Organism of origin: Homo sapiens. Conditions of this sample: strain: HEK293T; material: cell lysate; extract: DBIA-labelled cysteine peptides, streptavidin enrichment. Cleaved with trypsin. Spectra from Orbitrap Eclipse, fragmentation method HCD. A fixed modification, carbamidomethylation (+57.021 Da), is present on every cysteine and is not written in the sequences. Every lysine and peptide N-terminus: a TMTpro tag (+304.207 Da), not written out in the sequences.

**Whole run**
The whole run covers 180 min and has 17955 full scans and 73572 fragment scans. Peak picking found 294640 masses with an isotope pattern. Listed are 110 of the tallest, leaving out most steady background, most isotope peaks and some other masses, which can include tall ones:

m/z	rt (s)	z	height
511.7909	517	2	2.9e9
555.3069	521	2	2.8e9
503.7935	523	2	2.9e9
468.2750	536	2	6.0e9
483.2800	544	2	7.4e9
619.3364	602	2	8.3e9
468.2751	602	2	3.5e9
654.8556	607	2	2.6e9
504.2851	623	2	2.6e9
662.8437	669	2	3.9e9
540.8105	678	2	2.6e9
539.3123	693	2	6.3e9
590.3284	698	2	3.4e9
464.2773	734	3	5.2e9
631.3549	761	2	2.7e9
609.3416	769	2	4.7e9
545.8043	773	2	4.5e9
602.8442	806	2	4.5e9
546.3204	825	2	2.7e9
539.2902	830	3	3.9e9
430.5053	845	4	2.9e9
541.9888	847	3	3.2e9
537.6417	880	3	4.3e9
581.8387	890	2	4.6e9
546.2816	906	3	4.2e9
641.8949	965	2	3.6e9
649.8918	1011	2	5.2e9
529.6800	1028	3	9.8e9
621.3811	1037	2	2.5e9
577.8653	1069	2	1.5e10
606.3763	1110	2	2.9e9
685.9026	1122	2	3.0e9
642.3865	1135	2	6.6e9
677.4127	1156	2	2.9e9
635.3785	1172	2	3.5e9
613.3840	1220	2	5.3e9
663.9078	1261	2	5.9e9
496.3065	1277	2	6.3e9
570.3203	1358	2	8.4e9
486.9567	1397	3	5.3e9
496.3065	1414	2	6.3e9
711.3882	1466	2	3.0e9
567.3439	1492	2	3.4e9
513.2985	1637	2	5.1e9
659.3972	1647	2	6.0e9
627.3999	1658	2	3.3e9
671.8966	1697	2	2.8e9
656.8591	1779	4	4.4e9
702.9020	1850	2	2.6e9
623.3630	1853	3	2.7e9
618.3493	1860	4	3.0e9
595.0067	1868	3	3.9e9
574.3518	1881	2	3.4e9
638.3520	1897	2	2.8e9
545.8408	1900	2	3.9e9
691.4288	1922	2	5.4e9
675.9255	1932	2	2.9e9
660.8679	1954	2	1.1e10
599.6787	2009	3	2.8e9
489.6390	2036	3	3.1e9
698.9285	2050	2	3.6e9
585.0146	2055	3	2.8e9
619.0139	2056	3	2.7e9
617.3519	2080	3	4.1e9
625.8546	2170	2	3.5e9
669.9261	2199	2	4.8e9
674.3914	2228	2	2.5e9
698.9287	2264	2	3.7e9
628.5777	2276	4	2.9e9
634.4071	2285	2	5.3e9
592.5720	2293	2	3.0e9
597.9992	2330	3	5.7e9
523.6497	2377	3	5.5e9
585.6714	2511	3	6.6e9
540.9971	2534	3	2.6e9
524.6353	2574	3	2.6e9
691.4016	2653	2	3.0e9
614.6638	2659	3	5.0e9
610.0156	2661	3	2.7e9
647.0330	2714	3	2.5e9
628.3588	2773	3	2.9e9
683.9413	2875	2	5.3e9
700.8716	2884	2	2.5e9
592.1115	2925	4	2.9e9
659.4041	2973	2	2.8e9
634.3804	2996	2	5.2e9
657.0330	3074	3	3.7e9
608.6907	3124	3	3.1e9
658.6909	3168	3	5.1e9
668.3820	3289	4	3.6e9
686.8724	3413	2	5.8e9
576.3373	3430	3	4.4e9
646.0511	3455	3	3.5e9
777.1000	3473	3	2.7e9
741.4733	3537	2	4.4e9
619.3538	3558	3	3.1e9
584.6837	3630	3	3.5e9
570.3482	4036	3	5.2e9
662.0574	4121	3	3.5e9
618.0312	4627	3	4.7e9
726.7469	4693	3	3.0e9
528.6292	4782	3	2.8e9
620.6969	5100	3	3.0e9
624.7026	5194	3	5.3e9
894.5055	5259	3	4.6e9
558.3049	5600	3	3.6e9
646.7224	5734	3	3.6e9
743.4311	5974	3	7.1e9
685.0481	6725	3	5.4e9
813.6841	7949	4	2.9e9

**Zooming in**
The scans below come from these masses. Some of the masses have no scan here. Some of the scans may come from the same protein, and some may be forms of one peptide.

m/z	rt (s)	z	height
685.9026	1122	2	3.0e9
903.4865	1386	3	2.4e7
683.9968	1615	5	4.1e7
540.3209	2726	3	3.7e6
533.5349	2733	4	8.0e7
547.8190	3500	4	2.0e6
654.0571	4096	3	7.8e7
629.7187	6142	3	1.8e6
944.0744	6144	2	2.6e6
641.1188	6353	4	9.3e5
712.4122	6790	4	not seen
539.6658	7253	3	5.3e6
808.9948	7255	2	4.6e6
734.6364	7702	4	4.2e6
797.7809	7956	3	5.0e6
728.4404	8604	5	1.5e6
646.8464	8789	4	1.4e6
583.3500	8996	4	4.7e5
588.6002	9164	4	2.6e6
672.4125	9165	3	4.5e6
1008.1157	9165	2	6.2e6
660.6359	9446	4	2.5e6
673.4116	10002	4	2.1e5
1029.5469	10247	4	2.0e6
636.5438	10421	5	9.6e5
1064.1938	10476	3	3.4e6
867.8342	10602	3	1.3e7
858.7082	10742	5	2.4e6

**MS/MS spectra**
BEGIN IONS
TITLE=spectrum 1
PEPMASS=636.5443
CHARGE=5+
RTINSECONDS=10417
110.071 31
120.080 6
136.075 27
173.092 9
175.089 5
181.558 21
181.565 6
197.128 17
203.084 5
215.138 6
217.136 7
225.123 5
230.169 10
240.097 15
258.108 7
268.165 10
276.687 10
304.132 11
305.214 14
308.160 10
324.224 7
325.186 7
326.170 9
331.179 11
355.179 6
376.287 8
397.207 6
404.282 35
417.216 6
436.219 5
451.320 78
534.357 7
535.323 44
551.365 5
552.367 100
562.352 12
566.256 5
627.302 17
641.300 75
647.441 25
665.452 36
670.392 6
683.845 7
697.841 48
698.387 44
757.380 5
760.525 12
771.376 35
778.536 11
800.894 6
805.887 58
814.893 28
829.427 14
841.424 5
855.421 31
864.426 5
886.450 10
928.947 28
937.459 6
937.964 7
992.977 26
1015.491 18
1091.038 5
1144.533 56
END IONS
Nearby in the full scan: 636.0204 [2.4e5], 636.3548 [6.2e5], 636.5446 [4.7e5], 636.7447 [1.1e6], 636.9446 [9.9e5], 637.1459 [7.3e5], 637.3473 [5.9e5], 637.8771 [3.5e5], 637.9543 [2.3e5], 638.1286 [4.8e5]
Explained peaks:
451.320 y1 +K
552.367 y2 +T
276.687 y2++
665.452 y3 +L
778.536 y4 +L
404.282 b1 +V
535.323 b2 +M
698.387 b3 +Y
829.427 b4 +M
886.450 b5 +G
1015.491 b6 +E
1144.533 b7 +E
641.300 b8++ +H
697.841 b9++ +L
771.376 b10++ +F
814.893 b11++ +S
864.426 b12++ +V
928.947 b13++ +E
992.977 b14++ +Q
534.357 y2-H2O
647.441 y3-H2O
324.224 y3-H2O++
760.525 y4-H2O
805.887 b11-H2O++
855.421 b12-H2O++
1091.038 b16-H2O++
376.287 a1
670.392 a3
173.092 internal TA
175.089 internal AM-CO
197.128 internal IT-H2O
203.084 internal AM
215.138 internal IT
240.097 internal EQ-H2O
258.108 internal EQ
304.132 internal TAM
417.216 internal ITAM
110.071 H immonium
120.080 F immonium
136.075 Y immonium
305.214 cleaved tag
Peptide: VMYMGEEHLFSVEQITAMLLTK
Confidence: 99%
Source protein: Heat shock protein 105 kDa (HSPH1, Q92598)

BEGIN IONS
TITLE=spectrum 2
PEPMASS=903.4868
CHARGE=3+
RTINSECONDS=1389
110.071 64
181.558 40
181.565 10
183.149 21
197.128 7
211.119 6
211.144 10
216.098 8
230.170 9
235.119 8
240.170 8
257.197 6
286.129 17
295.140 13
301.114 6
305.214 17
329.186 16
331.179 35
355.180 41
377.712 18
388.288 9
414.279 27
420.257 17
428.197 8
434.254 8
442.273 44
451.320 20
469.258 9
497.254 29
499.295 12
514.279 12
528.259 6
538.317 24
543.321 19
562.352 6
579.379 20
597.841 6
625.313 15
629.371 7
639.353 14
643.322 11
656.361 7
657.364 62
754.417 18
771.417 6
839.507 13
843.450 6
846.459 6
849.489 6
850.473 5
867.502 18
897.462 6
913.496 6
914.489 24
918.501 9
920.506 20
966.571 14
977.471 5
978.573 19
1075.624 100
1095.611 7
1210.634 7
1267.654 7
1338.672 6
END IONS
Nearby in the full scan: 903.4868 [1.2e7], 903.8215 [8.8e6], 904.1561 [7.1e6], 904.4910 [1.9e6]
Explained peaks: no ion series assigned
Peptide: unidentified

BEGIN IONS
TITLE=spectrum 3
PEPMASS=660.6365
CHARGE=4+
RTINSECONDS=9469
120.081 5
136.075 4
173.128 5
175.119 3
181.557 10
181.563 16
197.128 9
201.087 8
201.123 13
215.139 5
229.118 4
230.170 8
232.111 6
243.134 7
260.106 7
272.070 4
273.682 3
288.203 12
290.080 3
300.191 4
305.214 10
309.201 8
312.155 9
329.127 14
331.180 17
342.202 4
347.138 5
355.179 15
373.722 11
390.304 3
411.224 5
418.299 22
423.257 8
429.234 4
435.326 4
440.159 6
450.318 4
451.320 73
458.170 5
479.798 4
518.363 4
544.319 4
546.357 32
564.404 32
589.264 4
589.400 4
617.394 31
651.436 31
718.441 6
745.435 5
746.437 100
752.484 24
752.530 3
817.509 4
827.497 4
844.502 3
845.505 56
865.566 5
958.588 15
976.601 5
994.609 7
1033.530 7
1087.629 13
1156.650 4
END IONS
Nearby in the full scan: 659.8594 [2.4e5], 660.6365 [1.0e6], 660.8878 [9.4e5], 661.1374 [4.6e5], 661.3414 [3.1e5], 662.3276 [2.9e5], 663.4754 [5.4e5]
Explained peaks:
451.320 y1 +K
564.404 y2 +L
651.436 y3 +S
752.484 y4 +T
865.566 y5 +L
994.609 y6 +E
418.299 b1 +L
546.357 b2 +Q
617.394 b3 +A
746.437 b4 +E
845.505 b5 +V
958.588 b6 +L
1087.629 b7 +E
976.601 y6-H2O
827.497 b5-H2O
390.304 a1
518.363 a2
589.400 a3
718.441 a4
817.509 a5
173.128 internal SL-CO
197.128 internal LT-H2O
201.087 internal AE
201.123 internal SL
215.139 internal LT
229.118 internal EV
232.111 internal CV-CO
243.134 internal LE
260.106 internal CV
272.070 internal EC-H2O
290.080 internal EC
300.191 internal VSL
329.127 internal CVS-H2O
342.202 internal EVL
347.138 internal CVS
429.234 internal SLVE
305.214 cleaved tag
Peptide: LQAEVLECVSLVELTSLK
Confidence: 99%
Source protein: Adenine phosphoribosyltransferase (APRT, P07741)

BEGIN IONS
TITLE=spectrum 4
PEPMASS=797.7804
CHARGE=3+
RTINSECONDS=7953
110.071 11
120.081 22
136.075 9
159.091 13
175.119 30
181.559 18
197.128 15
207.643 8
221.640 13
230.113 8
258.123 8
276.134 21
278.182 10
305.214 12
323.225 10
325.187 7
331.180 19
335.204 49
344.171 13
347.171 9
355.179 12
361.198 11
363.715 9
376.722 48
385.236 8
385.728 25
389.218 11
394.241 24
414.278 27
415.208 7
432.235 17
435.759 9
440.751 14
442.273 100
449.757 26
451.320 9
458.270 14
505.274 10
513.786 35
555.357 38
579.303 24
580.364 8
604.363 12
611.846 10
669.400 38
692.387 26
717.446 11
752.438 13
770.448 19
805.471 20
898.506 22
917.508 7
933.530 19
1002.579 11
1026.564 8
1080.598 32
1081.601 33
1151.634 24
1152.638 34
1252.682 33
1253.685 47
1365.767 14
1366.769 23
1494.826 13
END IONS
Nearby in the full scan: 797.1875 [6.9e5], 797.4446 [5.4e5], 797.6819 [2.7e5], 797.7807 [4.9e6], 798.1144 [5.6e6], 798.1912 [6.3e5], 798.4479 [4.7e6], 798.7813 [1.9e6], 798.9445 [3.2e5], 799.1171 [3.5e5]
Explained peaks:
175.119 y1 +R
361.198 y2 +W
432.235 y3 +A
579.303 y4 +F
692.387 y5 +L
805.471 y6 +L
933.530 y7 +Q
1080.598 y8 +F
1151.634 y9 +A
1252.682 y10 +T
1365.767 y11 +L
442.273 b1 +H
221.640 b1++
555.357 b2 +L
278.182 b2++
669.400 b3 +N
335.204 b3++
770.448 b4 +T
385.728 b4++
898.506 b5 +Q
449.757 b5++
1026.564 b6 +Q
513.786 b6++
344.171 y2-NH3
415.208 y3-NH3
752.438 b4-H2O
376.722 b4-H2O++
440.751 b5-H2O++
505.274 b6-NH3++
611.846 b8-H2O++
414.278 a1
230.113 internal TQ
258.123 internal AW
276.134 internal FQ
347.171 internal AFQ
389.218 internal FQL
110.071 H immonium
120.081 F immonium
159.091 W immonium
305.214 cleaved tag
1081.601 y8 isotope
1253.685 y10 isotope
Peptide: HLNTQQLTAFQLLFAWR
Confidence: 99%
Source protein: Exosome complex component 10 (EXOSC10, Q01780)

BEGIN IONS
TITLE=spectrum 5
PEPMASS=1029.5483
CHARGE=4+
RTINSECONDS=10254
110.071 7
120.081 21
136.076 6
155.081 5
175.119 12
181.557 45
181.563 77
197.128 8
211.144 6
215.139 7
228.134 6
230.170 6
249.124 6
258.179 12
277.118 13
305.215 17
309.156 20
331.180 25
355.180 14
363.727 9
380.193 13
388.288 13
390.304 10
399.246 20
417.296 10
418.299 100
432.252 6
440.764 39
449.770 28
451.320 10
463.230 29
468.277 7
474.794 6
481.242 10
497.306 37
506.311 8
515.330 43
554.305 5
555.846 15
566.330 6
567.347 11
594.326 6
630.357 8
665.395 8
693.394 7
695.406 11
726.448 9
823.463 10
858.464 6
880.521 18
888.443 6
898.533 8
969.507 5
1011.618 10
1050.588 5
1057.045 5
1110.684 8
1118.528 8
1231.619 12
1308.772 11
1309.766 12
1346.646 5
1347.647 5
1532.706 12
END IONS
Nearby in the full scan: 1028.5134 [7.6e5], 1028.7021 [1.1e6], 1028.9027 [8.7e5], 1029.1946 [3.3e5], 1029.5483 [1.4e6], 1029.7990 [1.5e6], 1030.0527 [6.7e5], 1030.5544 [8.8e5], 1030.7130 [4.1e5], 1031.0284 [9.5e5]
Explained peaks:
175.119 y1 +R
515.330 y5
630.357 y6 +D
888.443 y8 +EE
1118.528 y10 +TE
1231.619 y11 +L
1346.646 y12 +D
1532.706 y14 +GE
418.299 b1 +I
726.448 b4 +PPN
898.533 b6 +AT
1011.618 b7 +L
1110.684 b8 +V
880.521 b6-H2O
390.304 a1
228.134 internal GGI
309.156 internal PPN
380.193 internal PPNA
481.242 internal PPNAT
594.326 internal PPNATL
120.081 F immonium
305.215 cleaved tag
1347.647 y12 isotope
Peptide: IPPNATLVFEVELFEFKGEDLTEEEDGGIIR
Confidence: 90%
Source protein: Peptidyl-prolyl cis-trans isomerase FKBP4 (FKBP4, Q02790)

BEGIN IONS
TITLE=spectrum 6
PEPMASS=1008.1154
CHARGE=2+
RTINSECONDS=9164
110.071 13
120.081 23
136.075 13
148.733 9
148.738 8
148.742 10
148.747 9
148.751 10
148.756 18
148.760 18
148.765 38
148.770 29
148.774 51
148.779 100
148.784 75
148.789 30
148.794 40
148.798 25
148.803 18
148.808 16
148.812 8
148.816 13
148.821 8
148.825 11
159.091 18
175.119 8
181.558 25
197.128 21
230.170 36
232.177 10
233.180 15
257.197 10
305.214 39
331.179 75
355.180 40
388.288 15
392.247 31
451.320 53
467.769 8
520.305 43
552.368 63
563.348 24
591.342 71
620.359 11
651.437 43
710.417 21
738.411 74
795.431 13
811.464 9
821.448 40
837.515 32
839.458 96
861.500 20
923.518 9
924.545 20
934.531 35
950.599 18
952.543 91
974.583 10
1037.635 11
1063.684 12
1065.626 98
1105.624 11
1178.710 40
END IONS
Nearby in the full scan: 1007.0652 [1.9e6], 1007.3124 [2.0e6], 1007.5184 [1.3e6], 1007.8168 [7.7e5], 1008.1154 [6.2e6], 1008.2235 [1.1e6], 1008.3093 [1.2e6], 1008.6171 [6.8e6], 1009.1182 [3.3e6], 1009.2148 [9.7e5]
Explained peaks:
451.320 y1 +K
552.368 y2 +T
651.437 y3 +V
837.515 y4 +W
950.599 y5 +L
1063.684 y6 +L
392.247 b1 +S
520.305 b2 +Q
591.342 b3 +A
738.411 b4 +F
839.458 b5 +T
952.543 b6 +L
1065.626 b7 +L
1178.710 b8 +L
821.448 b5-H2O
934.531 b6-H2O
563.348 a3
710.417 a4
811.464 a5
924.545 a6
1037.635 a7
120.081 F immonium
159.091 W immonium
305.214 cleaved tag
Peptide: SQAFTLLLWVTK
Confidence: 99%
Source protein: MMS19 nucleotide excision repair protein homolog (MMS19, Q96T76)

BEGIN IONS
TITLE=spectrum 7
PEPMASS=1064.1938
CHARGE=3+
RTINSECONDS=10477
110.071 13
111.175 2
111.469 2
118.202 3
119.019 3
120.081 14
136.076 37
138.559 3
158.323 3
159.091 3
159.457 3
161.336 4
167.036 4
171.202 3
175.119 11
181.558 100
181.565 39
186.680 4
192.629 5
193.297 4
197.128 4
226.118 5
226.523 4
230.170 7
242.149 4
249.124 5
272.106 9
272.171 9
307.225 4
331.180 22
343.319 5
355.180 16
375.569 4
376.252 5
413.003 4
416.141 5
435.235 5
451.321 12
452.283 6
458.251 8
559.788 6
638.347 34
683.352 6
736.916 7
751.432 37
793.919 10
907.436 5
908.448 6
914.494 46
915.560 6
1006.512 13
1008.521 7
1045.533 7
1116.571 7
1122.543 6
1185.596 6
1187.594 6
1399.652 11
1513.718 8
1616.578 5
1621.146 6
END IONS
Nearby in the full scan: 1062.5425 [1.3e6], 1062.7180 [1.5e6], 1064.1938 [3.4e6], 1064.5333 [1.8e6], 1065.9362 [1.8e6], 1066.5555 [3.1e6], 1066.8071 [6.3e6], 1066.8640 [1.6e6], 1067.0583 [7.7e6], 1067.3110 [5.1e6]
Explained peaks:
175.119 y1 +R
272.171 y2 +P
435.235 y3 +Y
683.352 y5 +TF
907.436 y7 +SH
1006.512 y8 +V
452.283 b1 +F
638.347 b3 +AD
751.432 b4 +I
914.494 b5 +Y
1045.533 b6 +M
1116.571 b7 +A
1185.596 b8-H2O
110.071 H immonium
120.081 F immonium
136.076 Y immonium
Peptide: FADIYMASLSCLLNYDVSHTFYPR as its M+3 isotope
Confidence: 98%
Source protein: 5'-nucleotidase domain-containing protein 3 (NT5DC3, Q86UY8)

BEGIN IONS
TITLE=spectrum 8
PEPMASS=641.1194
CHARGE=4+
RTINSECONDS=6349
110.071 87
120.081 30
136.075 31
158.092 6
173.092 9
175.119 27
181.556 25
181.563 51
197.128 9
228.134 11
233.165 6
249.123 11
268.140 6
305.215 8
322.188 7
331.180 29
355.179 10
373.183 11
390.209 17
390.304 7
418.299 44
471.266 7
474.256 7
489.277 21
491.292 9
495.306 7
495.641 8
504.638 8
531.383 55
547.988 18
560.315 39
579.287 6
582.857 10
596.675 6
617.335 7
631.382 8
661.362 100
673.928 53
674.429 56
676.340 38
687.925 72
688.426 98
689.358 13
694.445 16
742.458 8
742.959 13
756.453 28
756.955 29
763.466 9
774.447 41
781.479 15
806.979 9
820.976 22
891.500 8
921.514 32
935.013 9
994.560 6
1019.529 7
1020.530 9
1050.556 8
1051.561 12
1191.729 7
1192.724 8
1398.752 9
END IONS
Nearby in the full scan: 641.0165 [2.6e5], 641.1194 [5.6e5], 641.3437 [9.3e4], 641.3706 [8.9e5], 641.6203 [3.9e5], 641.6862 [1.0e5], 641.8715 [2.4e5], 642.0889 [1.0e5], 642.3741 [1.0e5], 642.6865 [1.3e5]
Explained peaks:
175.119 y1 +R
390.209 y3 +QS
489.277 y4 +V
560.315 y5 +A
661.362 y6 +T
774.447 y7 +I
921.514 y8 +F
1050.556 y9 +E
418.299 b1 +L
531.383 b2 +L
694.445 b3 +Y
781.479 b4 +S
582.857 b7++ +VQR
631.382 b8++ +P
687.925 b9++ +L
756.453 b10++ +H
504.638 b10+++
820.976 b11++ +E
596.675 b12+++ +F
158.092 y1-NH3
373.183 y3-NH3
471.266 y4-H2O
763.466 b4-H2O
390.304 a1
173.092 internal TA
228.134 internal VQ
495.306 internal QRPL
110.071 H immonium
120.081 F immonium
136.075 Y immonium
305.215 cleaved tag
688.426 b9++ isotope
756.955 b10++ isotope
Peptide: LLYSVQRPLHEFITAVQSR
Confidence: 99%
Source protein: Condensin-2 complex subunit G2 (NCAPG2, Q86XI2)

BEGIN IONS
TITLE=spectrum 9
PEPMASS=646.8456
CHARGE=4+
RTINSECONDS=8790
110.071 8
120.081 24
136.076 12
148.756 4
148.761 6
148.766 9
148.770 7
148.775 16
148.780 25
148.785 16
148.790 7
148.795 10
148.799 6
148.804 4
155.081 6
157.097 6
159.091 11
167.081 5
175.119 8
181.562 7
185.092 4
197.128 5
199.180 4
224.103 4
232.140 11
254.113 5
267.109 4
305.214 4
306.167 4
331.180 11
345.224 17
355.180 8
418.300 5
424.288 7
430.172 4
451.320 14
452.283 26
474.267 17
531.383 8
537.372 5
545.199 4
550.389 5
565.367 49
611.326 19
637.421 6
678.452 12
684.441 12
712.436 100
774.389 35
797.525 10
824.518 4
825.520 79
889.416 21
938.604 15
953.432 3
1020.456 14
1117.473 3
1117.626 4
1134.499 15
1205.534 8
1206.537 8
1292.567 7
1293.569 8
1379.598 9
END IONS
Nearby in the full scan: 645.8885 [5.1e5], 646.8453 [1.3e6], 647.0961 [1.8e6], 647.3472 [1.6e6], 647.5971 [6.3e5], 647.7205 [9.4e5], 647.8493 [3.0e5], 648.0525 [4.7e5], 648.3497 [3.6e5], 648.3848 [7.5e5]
Explained peaks:
175.119 y1 +R
232.140 y2 +G
345.224 y3 +I
474.267 y4 +E
611.326 y5 +H
306.167 y5++
774.389 y6 +Y
889.416 y7 +D
1020.456 y8 +M
1134.499 y9 +N
1205.534 y10 +A
1292.567 y11 +S
1379.598 y12 +S
452.283 b1 +F
565.367 b2 +L
712.436 b3 +F
825.520 b4 +L
938.604 b5 +L
1117.473 y9-NH3
424.288 a1
537.372 a2
684.441 a3
797.525 a4
155.081 internal GP
157.097 internal PS-CO
167.081 internal PS-H2O
185.092 internal PS
267.109 internal HE
430.172 internal YHE
545.199 internal DYHE
110.071 H immonium
120.081 F immonium
136.076 Y immonium
305.214 cleaved tag
1206.537 y10 isotope
1293.569 y11 isotope
Peptide: FLFLLLGPSSANMDYHEIGR
Confidence: 99%
Source protein: Anion exchange protein 2 (SLC4A2, P04920)

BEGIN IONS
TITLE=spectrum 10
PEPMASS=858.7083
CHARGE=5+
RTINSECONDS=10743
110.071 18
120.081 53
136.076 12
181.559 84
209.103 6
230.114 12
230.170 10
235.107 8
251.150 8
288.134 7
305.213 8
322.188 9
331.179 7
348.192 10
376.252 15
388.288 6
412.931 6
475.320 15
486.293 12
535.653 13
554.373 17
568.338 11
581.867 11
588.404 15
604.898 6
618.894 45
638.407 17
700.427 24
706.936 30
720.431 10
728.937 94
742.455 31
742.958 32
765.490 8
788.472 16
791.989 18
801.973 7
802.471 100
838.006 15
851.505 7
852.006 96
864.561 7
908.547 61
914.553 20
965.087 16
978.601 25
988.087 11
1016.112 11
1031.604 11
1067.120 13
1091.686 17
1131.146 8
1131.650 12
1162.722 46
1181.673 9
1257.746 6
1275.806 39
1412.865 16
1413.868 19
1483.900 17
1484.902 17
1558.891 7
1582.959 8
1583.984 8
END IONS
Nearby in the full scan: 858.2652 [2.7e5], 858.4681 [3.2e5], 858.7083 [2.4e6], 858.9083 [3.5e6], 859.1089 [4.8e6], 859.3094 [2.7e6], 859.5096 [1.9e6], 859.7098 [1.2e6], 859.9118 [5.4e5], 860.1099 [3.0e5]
Explained peaks:
765.490 y4
864.561 y5 +V
978.601 y6 +N
1091.686 y7 +I
1162.722 y8 +A
581.867 y8++
1275.806 y9 +L
638.407 y9++
1412.865 y10 +H
706.936 y10++
1483.900 y11 +A
742.455 y11++
1582.959 y12 +V
791.989 y12++
376.252 b1 +A
475.320 b2 +V
588.404 b3 +L
554.373 b5++ +SK
618.894 b6++ +E
700.427 b7++ +Y
728.937 b8++ +G
802.471 b9++ +F
852.006 b10++ +V
908.547 b11++ +L
965.087 b12++ +L
209.103 internal AH
230.114 internal TGA
235.107 internal SF
251.150 internal HL
322.188 internal AHL
348.192 internal SFI
110.071 H immonium
120.081 F immonium
136.076 Y immonium
305.213 cleaved tag
742.958 y11++ isotope
1413.868 y10 isotope
1484.902 y11 isotope
Peptide: AVLSKEYGFVLLTGAASFIMVAHLAINVSKAR
Confidence: 99%
Source protein: Glutathione S-transferase 3, mitochondrial (MGST3, O14880)

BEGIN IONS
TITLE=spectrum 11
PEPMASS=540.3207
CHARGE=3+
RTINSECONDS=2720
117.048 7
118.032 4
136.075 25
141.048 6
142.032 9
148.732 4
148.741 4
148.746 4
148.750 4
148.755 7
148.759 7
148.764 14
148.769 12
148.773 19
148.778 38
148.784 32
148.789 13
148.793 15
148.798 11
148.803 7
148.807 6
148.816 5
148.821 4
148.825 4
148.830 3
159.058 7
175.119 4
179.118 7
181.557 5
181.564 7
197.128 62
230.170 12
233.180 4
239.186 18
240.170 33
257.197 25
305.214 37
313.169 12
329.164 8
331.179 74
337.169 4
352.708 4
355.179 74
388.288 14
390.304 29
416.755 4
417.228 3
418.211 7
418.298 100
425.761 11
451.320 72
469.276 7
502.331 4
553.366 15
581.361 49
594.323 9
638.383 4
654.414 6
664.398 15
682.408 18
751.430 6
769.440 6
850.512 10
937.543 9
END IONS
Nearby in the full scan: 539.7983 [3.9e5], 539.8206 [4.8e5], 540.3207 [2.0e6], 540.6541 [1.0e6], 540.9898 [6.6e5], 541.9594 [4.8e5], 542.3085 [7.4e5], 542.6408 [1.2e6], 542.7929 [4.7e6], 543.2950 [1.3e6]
Explained peaks: no ion series assigned
Peptide: not identified

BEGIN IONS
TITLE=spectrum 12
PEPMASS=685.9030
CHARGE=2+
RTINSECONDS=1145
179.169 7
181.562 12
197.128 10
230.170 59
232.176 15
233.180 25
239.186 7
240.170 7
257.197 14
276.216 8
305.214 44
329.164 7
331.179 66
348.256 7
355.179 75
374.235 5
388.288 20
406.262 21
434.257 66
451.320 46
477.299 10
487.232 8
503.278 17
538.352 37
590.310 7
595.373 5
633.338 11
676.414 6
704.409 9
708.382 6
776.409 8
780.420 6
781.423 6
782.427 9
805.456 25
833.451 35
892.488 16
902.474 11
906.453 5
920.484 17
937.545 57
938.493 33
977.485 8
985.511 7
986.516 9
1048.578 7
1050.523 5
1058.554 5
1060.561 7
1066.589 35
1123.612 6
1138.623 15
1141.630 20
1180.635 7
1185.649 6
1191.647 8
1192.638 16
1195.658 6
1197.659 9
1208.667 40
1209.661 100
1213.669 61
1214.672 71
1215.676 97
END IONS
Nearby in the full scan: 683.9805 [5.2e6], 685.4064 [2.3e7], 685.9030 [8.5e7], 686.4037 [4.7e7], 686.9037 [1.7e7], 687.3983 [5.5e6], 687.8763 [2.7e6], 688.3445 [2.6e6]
Explained peaks:
451.320 y1 +K
538.352 y2 +S
595.373 y3 +G
781.423 y5 +DA
937.545 y6 +R
434.257 b1 +E
776.409 b4 +RDA
833.451 b5 +G
920.484 b6 +S
902.474 b6-H2O
406.262 a1
305.214 cleaved tag
Peptide: ERDAGSK
Confidence: 45%
Source protein: Isoform 3 of 3-hydroxy-3-methylglutaryl-coenzyme A reductase (HMGCR, P04035-3), if the peptide is right

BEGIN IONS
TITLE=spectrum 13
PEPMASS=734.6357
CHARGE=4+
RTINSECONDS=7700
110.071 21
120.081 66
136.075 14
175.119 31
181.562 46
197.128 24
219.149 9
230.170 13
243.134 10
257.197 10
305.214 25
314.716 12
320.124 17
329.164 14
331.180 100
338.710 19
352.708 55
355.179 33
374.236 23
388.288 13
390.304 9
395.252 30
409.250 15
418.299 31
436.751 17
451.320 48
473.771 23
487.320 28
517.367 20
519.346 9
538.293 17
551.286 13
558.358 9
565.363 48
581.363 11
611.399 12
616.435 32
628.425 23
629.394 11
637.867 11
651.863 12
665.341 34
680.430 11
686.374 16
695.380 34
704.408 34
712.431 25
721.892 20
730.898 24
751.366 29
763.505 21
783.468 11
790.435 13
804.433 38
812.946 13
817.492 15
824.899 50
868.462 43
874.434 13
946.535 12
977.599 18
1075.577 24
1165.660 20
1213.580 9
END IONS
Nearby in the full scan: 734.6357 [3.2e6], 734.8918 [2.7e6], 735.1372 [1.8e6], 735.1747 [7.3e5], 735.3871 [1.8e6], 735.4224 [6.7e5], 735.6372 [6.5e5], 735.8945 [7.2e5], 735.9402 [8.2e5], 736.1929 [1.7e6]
Explained peaks:
451.320 y1 +K
565.363 y2 +N
712.431 y3 +F
783.468 y4 +A
551.286 y7++ +SAC
418.299 b1 +I
517.367 b2 +V
616.435 b3 +V
763.505 b4 +F
977.599 b6 +VD
1165.660 b8 +MG
651.863 b9++ +H
695.380 b10++ +S
730.898 b11++ +A
804.433 b12++ +F
868.462 b13++ +Q
686.374 b10-H2O++
721.892 b11-H2O++
390.304 a1
110.071 H immonium
120.081 F immonium
305.214 cleaved tag
Peptide: IVVFVDMGHSAFQVSACAFNK
Confidence: 90%
Source protein: Heat shock protein 105 kDa (HSPH1, Q92598)

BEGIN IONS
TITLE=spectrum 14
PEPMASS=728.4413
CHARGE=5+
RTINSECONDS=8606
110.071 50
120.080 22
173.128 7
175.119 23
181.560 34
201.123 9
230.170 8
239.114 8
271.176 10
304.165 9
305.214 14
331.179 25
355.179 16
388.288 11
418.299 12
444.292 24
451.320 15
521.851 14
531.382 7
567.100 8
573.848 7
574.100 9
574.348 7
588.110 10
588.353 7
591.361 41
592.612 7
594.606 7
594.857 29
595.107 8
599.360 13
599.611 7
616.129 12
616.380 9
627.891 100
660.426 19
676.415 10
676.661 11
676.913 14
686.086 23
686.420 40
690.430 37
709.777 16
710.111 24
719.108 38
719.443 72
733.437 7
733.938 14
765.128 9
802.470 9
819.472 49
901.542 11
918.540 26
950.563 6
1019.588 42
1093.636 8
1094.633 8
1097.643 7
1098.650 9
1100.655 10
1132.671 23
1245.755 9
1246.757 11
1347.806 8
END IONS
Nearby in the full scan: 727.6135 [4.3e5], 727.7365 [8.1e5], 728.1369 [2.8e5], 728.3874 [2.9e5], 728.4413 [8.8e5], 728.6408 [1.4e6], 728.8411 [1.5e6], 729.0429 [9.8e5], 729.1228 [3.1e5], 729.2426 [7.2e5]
Explained peaks:
175.119 y1 +R
444.292 y4 +GVI
591.361 y5 +F
690.430 y6 +V
819.472 y7 +E
918.540 y8 +V
1019.588 y9 +T
1132.671 y10 +L
1245.755 y11 +L
418.299 b1 +I
531.382 b2 +L
660.426 b3 +E
521.851 b6++ +LLR
627.891 b8++ +PD
676.415 b9++ +P
733.437 b10++ +N
686.086 b13+++ +TGK
719.108 b14+++ +V
271.176 y2-NH3
173.128 internal TV-CO
201.123 internal TV
239.114 internal HT
304.165 internal VFG
802.470 internal PNTGK
901.542 internal PNTGKV
110.071 H immonium
120.080 F immonium
305.214 cleaved tag
676.913 b9++ isotope
686.420 b13+++ isotope
719.443 b14+++ isotope
1246.757 y11 isotope
Peptide: ILELLRPDPNTGKVHTLLTVEVFGVIR
Confidence: 99%
Source protein: Splicing factor 3B subunit 3 (SF3B3, Q15393)

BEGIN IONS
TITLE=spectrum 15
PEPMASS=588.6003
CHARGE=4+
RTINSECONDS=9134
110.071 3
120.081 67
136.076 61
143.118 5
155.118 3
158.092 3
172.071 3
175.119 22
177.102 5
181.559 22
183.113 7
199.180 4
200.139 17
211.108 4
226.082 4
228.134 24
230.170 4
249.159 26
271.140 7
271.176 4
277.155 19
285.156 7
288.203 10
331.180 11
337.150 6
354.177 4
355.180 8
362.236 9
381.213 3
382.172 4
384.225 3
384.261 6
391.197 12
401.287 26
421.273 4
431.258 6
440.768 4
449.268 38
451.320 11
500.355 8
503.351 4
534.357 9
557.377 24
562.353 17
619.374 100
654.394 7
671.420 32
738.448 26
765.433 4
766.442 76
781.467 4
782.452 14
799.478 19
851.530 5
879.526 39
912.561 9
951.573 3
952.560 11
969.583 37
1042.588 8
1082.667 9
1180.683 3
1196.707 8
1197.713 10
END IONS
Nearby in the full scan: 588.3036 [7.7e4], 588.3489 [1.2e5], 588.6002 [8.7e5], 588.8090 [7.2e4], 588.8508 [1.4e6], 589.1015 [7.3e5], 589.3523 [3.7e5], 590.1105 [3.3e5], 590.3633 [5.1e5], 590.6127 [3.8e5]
Explained peaks:
175.119 y1 +R
288.203 y2 +L
401.287 y3 +L
500.355 y4 +V
557.377 y5 +G
671.420 y6 +N
799.478 y7 +Q
912.561 y8 +L
969.583 y9 +G
1082.667 y10 +I
1196.707 y11 +N
362.236 b1 +G
449.268 b2 +S
562.353 b3 +I
619.374 b4 +G
766.442 b5 +F
879.526 b6 +L
1042.588 b7 +Y
158.092 y1-NH3
271.176 y2-NH3
384.261 y3-NH3
654.394 y6-NH3
782.452 y7-NH3
952.560 y9-NH3
431.258 b2-H2O
421.273 a2
534.357 a3
738.448 a5
851.530 a6
172.071 internal NG
200.139 internal LN-CO
228.134 internal LN
249.159 internal LY-CO
271.140 internal NGV
277.155 internal LY
285.156 internal NIG
384.225 internal NGVL
391.197 internal YLN
120.081 F immonium
136.076 Y immonium
1197.713 y11 isotope
Peptide: GSIGFLYLNIGLQNGVLLR
Confidence: 99%
Source protein: Splicing factor 3B subunit 3 (SF3B3, Q15393)

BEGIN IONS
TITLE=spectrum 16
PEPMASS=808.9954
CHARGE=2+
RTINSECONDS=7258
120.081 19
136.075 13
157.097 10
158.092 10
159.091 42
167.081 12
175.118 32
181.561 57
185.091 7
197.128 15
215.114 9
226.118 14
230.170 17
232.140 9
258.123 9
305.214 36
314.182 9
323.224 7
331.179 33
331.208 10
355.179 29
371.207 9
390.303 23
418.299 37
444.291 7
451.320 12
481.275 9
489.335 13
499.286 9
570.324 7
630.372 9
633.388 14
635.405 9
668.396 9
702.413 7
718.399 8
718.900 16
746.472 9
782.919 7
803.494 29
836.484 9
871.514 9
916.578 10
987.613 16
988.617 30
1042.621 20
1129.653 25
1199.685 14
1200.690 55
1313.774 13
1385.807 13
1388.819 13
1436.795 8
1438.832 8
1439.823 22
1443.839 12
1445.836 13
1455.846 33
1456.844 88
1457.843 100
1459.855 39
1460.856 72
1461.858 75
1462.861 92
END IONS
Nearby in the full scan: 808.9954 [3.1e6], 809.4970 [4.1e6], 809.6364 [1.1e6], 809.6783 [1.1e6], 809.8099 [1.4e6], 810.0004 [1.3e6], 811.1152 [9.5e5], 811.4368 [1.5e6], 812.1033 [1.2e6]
Explained peaks:
175.118 y1 +R
232.140 y2 +G
331.208 y3 +V
444.291 y4 +I
630.372 y5 +W
871.514 y8 +GLA
1199.685 y12
418.299 b1 +I
489.335 b2 +A
633.388 b4 +SG
746.472 b5 +L
803.494 b6 +G
916.578 b7 +L
987.613 b8 +A
158.092 y1-NH3
215.114 y2-NH3
314.182 y3-NH3
390.303 a1
371.207 internal LAW
159.091 W immonium
305.214 cleaved tag
Peptide: IASGLGLAWIVGR
Confidence: 99%
Source protein: Glutathione S-transferase 3, mitochondrial (MGST3, O14880)

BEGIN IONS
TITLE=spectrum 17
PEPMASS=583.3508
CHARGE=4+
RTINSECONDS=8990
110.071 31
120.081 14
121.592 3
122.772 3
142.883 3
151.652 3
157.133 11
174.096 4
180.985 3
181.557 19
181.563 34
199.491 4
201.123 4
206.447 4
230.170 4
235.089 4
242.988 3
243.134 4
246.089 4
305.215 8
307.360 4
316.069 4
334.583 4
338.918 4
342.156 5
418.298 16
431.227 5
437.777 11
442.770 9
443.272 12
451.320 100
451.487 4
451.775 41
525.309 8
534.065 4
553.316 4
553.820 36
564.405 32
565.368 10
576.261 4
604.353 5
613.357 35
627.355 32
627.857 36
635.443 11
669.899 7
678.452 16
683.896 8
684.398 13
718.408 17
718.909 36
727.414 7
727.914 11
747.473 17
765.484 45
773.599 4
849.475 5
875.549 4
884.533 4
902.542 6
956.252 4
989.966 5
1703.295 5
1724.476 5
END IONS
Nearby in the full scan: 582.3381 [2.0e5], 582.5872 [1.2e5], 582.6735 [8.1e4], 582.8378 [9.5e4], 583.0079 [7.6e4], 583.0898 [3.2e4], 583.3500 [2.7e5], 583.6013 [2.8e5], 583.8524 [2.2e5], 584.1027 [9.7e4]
Explained peaks:
451.320 y1 +K
564.405 y2 +L
635.443 y3 +A
418.298 b1 +L
565.368 b2 +F
678.452 b3 +L
765.484 b4 +S
902.542 b5 +H
451.775 b5++
525.309 b6++ +F
553.820 b7++ +G
627.355 b8++ +F
683.896 b9++ +L
727.414 b10++ +S
747.473 b4-H2O
884.533 b5-H2O
442.770 b5-H2O++
718.408 b10-H2O++
201.123 internal LS
243.134 internal LE
342.156 internal HFG
110.071 H immonium
120.081 F immonium
305.215 cleaved tag
627.857 b8++ isotope
684.398 b9++ isotope
727.914 b10++ isotope
Peptide: LFLSHFGFLSLEALK
Confidence: 99%
Source protein: Ral GTPase-activating protein subunit beta (RALGAPB, Q86X10)

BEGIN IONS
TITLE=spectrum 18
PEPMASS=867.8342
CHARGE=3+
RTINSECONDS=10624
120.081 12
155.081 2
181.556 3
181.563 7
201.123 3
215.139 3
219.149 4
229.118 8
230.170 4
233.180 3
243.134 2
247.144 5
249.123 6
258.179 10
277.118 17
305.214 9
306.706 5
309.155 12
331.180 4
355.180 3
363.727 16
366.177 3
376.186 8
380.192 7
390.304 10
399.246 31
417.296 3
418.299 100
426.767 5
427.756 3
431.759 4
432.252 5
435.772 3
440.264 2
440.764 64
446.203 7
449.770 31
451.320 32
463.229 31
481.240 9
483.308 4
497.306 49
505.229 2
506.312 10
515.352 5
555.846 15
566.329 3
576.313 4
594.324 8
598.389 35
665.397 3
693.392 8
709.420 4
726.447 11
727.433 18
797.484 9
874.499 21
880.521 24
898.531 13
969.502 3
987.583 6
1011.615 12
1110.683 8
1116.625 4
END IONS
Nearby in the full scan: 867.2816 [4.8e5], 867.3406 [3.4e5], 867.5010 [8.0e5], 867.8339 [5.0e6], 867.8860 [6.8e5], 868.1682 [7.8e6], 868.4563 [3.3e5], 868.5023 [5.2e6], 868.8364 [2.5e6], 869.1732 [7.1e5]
Relative to scan 5, the neutral mass is about 1513.68 Da lighter. The peaks in common include that scan's b1, b4, b6, b7 and b8.
Explained peaks:
451.320 y1 +K
598.389 y2 +F
727.433 y3 +E
874.499 y4 +F
987.583 y5 +L
1116.625 y6 +E
418.299 b1 +I
515.352 b2 +P
726.447 b4 +PN
797.484 b5 +A
898.531 b6 +T
1011.615 b7 +L
1110.683 b8 +V
709.420 b4-NH3
880.521 b6-H2O
390.304 a1
201.123 internal EV-CO
215.139 internal TL
219.149 internal VF-CO
229.118 internal EV
243.134 internal EL
247.144 internal VF
249.123 internal FE-CO
277.118 internal FE
309.155 internal PPN
376.186 internal VFE
380.192 internal PPNA
481.240 internal PPNAT
505.229 internal FEVE
594.324 internal PPNATL
120.081 F immonium
305.214 cleaved tag
Peptide: IPPNATLVFEVELFEFK
Confidence: 99%
Source protein: Peptidyl-prolyl cis-trans isomerase FKBP4 (FKBP4, Q02790)

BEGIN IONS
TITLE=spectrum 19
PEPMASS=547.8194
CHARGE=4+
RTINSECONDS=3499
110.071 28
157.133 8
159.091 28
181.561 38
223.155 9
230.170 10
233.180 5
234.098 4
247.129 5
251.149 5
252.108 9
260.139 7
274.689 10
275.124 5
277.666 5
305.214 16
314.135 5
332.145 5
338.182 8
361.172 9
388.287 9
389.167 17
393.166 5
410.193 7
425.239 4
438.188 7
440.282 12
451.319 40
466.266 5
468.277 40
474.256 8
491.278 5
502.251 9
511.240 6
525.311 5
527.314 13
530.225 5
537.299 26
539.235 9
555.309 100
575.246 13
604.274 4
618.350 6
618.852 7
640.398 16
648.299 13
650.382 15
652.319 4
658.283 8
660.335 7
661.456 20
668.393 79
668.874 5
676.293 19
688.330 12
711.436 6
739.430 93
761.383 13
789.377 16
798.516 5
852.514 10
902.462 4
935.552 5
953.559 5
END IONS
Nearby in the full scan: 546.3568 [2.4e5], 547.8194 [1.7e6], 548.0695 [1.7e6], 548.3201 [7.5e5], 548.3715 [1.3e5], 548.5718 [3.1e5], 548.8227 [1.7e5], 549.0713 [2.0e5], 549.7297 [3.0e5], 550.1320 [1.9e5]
Explained peaks:
451.319 y1 +K
274.689 y2++ +P
661.456 y3 +I
798.516 y4 +H
525.311 y7++ +GGH
618.350 y8++ +W
668.874 y9++ +T
468.277 b1 +Y
555.309 b2 +S
668.393 b3 +I
739.430 b4 +A
852.514 b5 +I
953.559 b6 +T
537.299 b2-H2O
650.382 b3-H2O
935.552 b6-H2O
440.282 a1
527.314 a2
640.398 a3
711.436 a4
223.155 internal HI-CO
247.129 internal HH-CO
251.149 internal HI
252.108 internal GGH
275.124 internal HH
332.145 internal GHH
389.167 internal GGHH
438.188 internal WGGH
110.071 H immonium
159.091 W immonium
305.214 cleaved tag
618.852 y8++ isotope
Peptide: YSIAITWGGHHIPK
Confidence: 99%
Source protein: Filamin-B (FLNB, O75369)

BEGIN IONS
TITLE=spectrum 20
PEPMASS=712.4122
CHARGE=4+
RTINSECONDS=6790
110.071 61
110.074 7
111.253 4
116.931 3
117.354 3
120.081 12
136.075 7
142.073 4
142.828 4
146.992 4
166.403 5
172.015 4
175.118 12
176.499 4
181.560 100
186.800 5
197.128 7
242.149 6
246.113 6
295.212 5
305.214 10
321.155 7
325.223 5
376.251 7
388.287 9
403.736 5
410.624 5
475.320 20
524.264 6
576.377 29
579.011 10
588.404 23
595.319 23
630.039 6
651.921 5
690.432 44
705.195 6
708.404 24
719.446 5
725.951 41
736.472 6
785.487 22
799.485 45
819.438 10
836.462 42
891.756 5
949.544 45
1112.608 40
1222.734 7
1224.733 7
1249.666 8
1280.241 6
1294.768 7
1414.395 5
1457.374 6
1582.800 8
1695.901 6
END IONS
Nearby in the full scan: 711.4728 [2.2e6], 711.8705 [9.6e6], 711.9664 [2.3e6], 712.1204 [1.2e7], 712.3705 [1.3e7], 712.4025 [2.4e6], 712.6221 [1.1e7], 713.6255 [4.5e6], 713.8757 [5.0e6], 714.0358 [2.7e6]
Explained peaks:
175.118 y1 +R
595.319 y5
708.404 y6 +L
836.462 y7 +Q
949.544 y8 +I
1112.608 y9 +Y
1249.666 y10 +H
1582.800 y13 +DAF
376.251 b1 +A
475.320 b2 +V
588.404 b3 +L
719.446 b4 +M
576.377 b5++ +K
690.432 b7++ +ID
725.951 b8++ +A
799.485 b9++ +F
579.011 b10+++ +H
321.155 y2-NH3
819.438 y7-NH3
242.149 internal IQ
110.071 H immonium
120.081 F immonium
136.075 Y immonium
305.214 cleaved tag
Peptide: AVLMKIDAFHYIQLGTVYR
Confidence: 99%
Source protein: 5'-nucleotidase domain-containing protein 3 (NT5DC3, Q86UY8)

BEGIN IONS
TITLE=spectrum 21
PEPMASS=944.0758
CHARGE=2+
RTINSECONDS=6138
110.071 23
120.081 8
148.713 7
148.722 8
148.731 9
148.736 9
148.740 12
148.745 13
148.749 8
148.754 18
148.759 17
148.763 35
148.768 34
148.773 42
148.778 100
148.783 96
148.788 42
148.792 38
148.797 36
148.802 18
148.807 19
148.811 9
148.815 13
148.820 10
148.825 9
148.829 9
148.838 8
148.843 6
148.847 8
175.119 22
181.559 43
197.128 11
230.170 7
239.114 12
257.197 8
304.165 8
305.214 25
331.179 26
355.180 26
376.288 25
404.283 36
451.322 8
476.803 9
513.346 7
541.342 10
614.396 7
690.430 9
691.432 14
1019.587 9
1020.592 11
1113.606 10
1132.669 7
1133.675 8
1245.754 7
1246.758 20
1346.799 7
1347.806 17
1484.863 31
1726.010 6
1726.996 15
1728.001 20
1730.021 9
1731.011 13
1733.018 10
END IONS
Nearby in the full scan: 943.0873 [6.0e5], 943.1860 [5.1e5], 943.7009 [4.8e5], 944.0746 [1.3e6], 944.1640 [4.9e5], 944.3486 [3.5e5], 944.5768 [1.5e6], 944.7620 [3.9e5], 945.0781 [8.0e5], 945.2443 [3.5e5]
Compared with scan 14, the neutral mass is about 1751.03 Da lighter. Recurring here: scan 14's y1, y6, y9, y10 and y11.
Explained peaks:
175.119 y1 +R
690.430 y6
1019.587 y9 +TVE
1132.669 y10 +L
1245.754 y11 +L
1346.799 y12 +T
404.283 b1 +V
541.342 b2 +H
376.288 a1
513.346 a2
614.396 a3
110.071 H immonium
120.081 F immonium
305.214 cleaved tag
1020.592 y9 isotope
1133.675 y10 isotope
Peptide: VHTLLTVEVFGVIR
Confidence: 99%
Source protein: Splicing factor 3B subunit 3 (SF3B3, Q15393)

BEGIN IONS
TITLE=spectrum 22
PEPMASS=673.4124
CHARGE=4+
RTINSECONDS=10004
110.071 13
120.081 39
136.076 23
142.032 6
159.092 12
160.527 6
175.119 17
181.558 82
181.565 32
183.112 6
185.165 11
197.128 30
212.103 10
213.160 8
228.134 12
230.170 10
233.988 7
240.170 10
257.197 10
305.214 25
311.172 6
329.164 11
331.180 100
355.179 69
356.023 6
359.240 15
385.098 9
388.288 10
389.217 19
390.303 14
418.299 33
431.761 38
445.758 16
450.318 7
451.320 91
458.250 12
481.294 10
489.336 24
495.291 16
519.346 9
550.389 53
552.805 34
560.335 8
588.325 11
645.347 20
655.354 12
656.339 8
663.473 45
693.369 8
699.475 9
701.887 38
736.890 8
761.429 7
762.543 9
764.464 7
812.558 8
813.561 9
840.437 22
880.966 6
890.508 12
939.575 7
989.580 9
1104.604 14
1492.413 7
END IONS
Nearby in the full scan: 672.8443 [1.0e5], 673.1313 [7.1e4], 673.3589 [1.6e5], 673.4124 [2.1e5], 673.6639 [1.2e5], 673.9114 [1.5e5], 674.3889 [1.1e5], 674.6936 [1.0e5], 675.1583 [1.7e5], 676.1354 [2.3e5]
Explained peaks:
451.320 y1 +K
550.389 y2 +V
663.473 y3 +I
762.543 y4 +V
389.217 b4++
890.508 b5 +I
445.758 b5++
989.580 b6 +V
495.291 b6++
1104.604 b7 +D
552.805 b7++
588.325 b8++ +A
645.347 b9++ +N
701.887 b10++ +L
693.369 b10-NH3++
736.890 b11-NH3++
305.214 cleaved tag
Peptide: VRGCIVDANLSVLNLVIVK
Confidence: 99%
Source protein: Small ribosomal subunit protein eS6 (RPS6, P62753)

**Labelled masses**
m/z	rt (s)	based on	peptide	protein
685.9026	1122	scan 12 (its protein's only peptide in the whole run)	ERDAGSK (only a guess)	HMGCR, if the peptide is right (rests on one peptide)
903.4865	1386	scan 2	not assigned	-
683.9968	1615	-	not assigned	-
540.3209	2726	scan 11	not assigned	-
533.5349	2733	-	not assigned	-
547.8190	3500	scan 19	YSIAITWGGHHIPK	FLNB
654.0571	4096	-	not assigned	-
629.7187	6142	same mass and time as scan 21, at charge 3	VHTLLTVEVFGVIR	SF3B3
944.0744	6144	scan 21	VHTLLTVEVFGVIR	SF3B3
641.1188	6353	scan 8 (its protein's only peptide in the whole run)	LLYSVQRPLHEFITAVQSR	NCAPG2 (rests on one peptide)
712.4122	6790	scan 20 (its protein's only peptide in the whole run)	AVLMKIDAFHYIQLGTVYR	NT5DC3 (rests on one peptide)
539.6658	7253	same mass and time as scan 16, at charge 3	IASGLGLAWIVGR	MGST3
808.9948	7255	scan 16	IASGLGLAWIVGR	MGST3
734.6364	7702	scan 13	IVVFVDMGHSAFQVSACAFNK	HSPH1
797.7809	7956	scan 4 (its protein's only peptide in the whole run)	HLNTQQLTAFQLLFAWR	EXOSC10 (rests on one peptide)
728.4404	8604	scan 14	ILELLRPDPNTGKVHTLLTVEVFGVIR	SF3B3
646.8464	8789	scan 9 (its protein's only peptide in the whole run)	FLFLLLGPSSANMDYHEIGR	SLC4A2 (rests on one peptide)
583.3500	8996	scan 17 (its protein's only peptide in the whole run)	LFLSHFGFLSLEALK	RALGAPB (rests on one peptide)
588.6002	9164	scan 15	GSIGFLYLNIGLQNGVLLR	SF3B3
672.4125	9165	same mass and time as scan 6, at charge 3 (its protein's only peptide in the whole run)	SQAFTLLLWVTK	MMS19 (rests on one peptide)
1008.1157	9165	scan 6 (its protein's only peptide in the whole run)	SQAFTLLLWVTK	MMS19 (rests on one peptide)
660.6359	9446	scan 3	LQAEVLECVSLVELTSLK	APRT
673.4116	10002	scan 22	VRGCIVDANLSVLNLVIVK	RPS6
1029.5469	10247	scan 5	IPPNATLVFEVELFEFKGEDLTEEEDGGIIR	FKBP4
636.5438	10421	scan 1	VMYMGEEHLFSVEQITAMLLTK	HSPH1
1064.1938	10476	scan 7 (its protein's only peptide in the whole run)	FADIYMASLSCLLNYDVSHTFYPR as its M+3 isotope	NT5DC3 (rests on one peptide)
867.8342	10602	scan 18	IPPNATLVFEVELFEFK	FKBP4
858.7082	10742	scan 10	AVLSKEYGFVLLTGAASFIMVAHLAINVSKAR	MGST3

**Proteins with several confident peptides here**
- Scans 1 and 13: 2 peptides of Heat shock protein 105 kDa (HSPH1, Q92598). These scans cover residues 103-124 and 197-217 of its 858 residues.
- Scans 5 and 18: 2 peptides of Peptidyl-prolyl cis-trans isomerase FKBP4 (FKBP4, Q02790). These scans cover residues 122-152 of its 459 residues.
- Scans 7 and 20: 2 peptides of 5'-nucleotidase domain-containing protein 3 (NT5DC3, Q86UY8). These scans cover residues 157-175 and 496-519 of its 548 residues.
- Scans 10 and 16: 2 peptides of Glutathione S-transferase 3, mitochondrial (MGST3, O14880). These scans cover residues 2-33 and 85-97 of its 152 residues.
- Scans 14, 15 and 21: 3 peptides of Splicing factor 3B subunit 3 (SF3B3, Q15393). These scans cover residues 37-63 and 658-676 of its 1217 residues.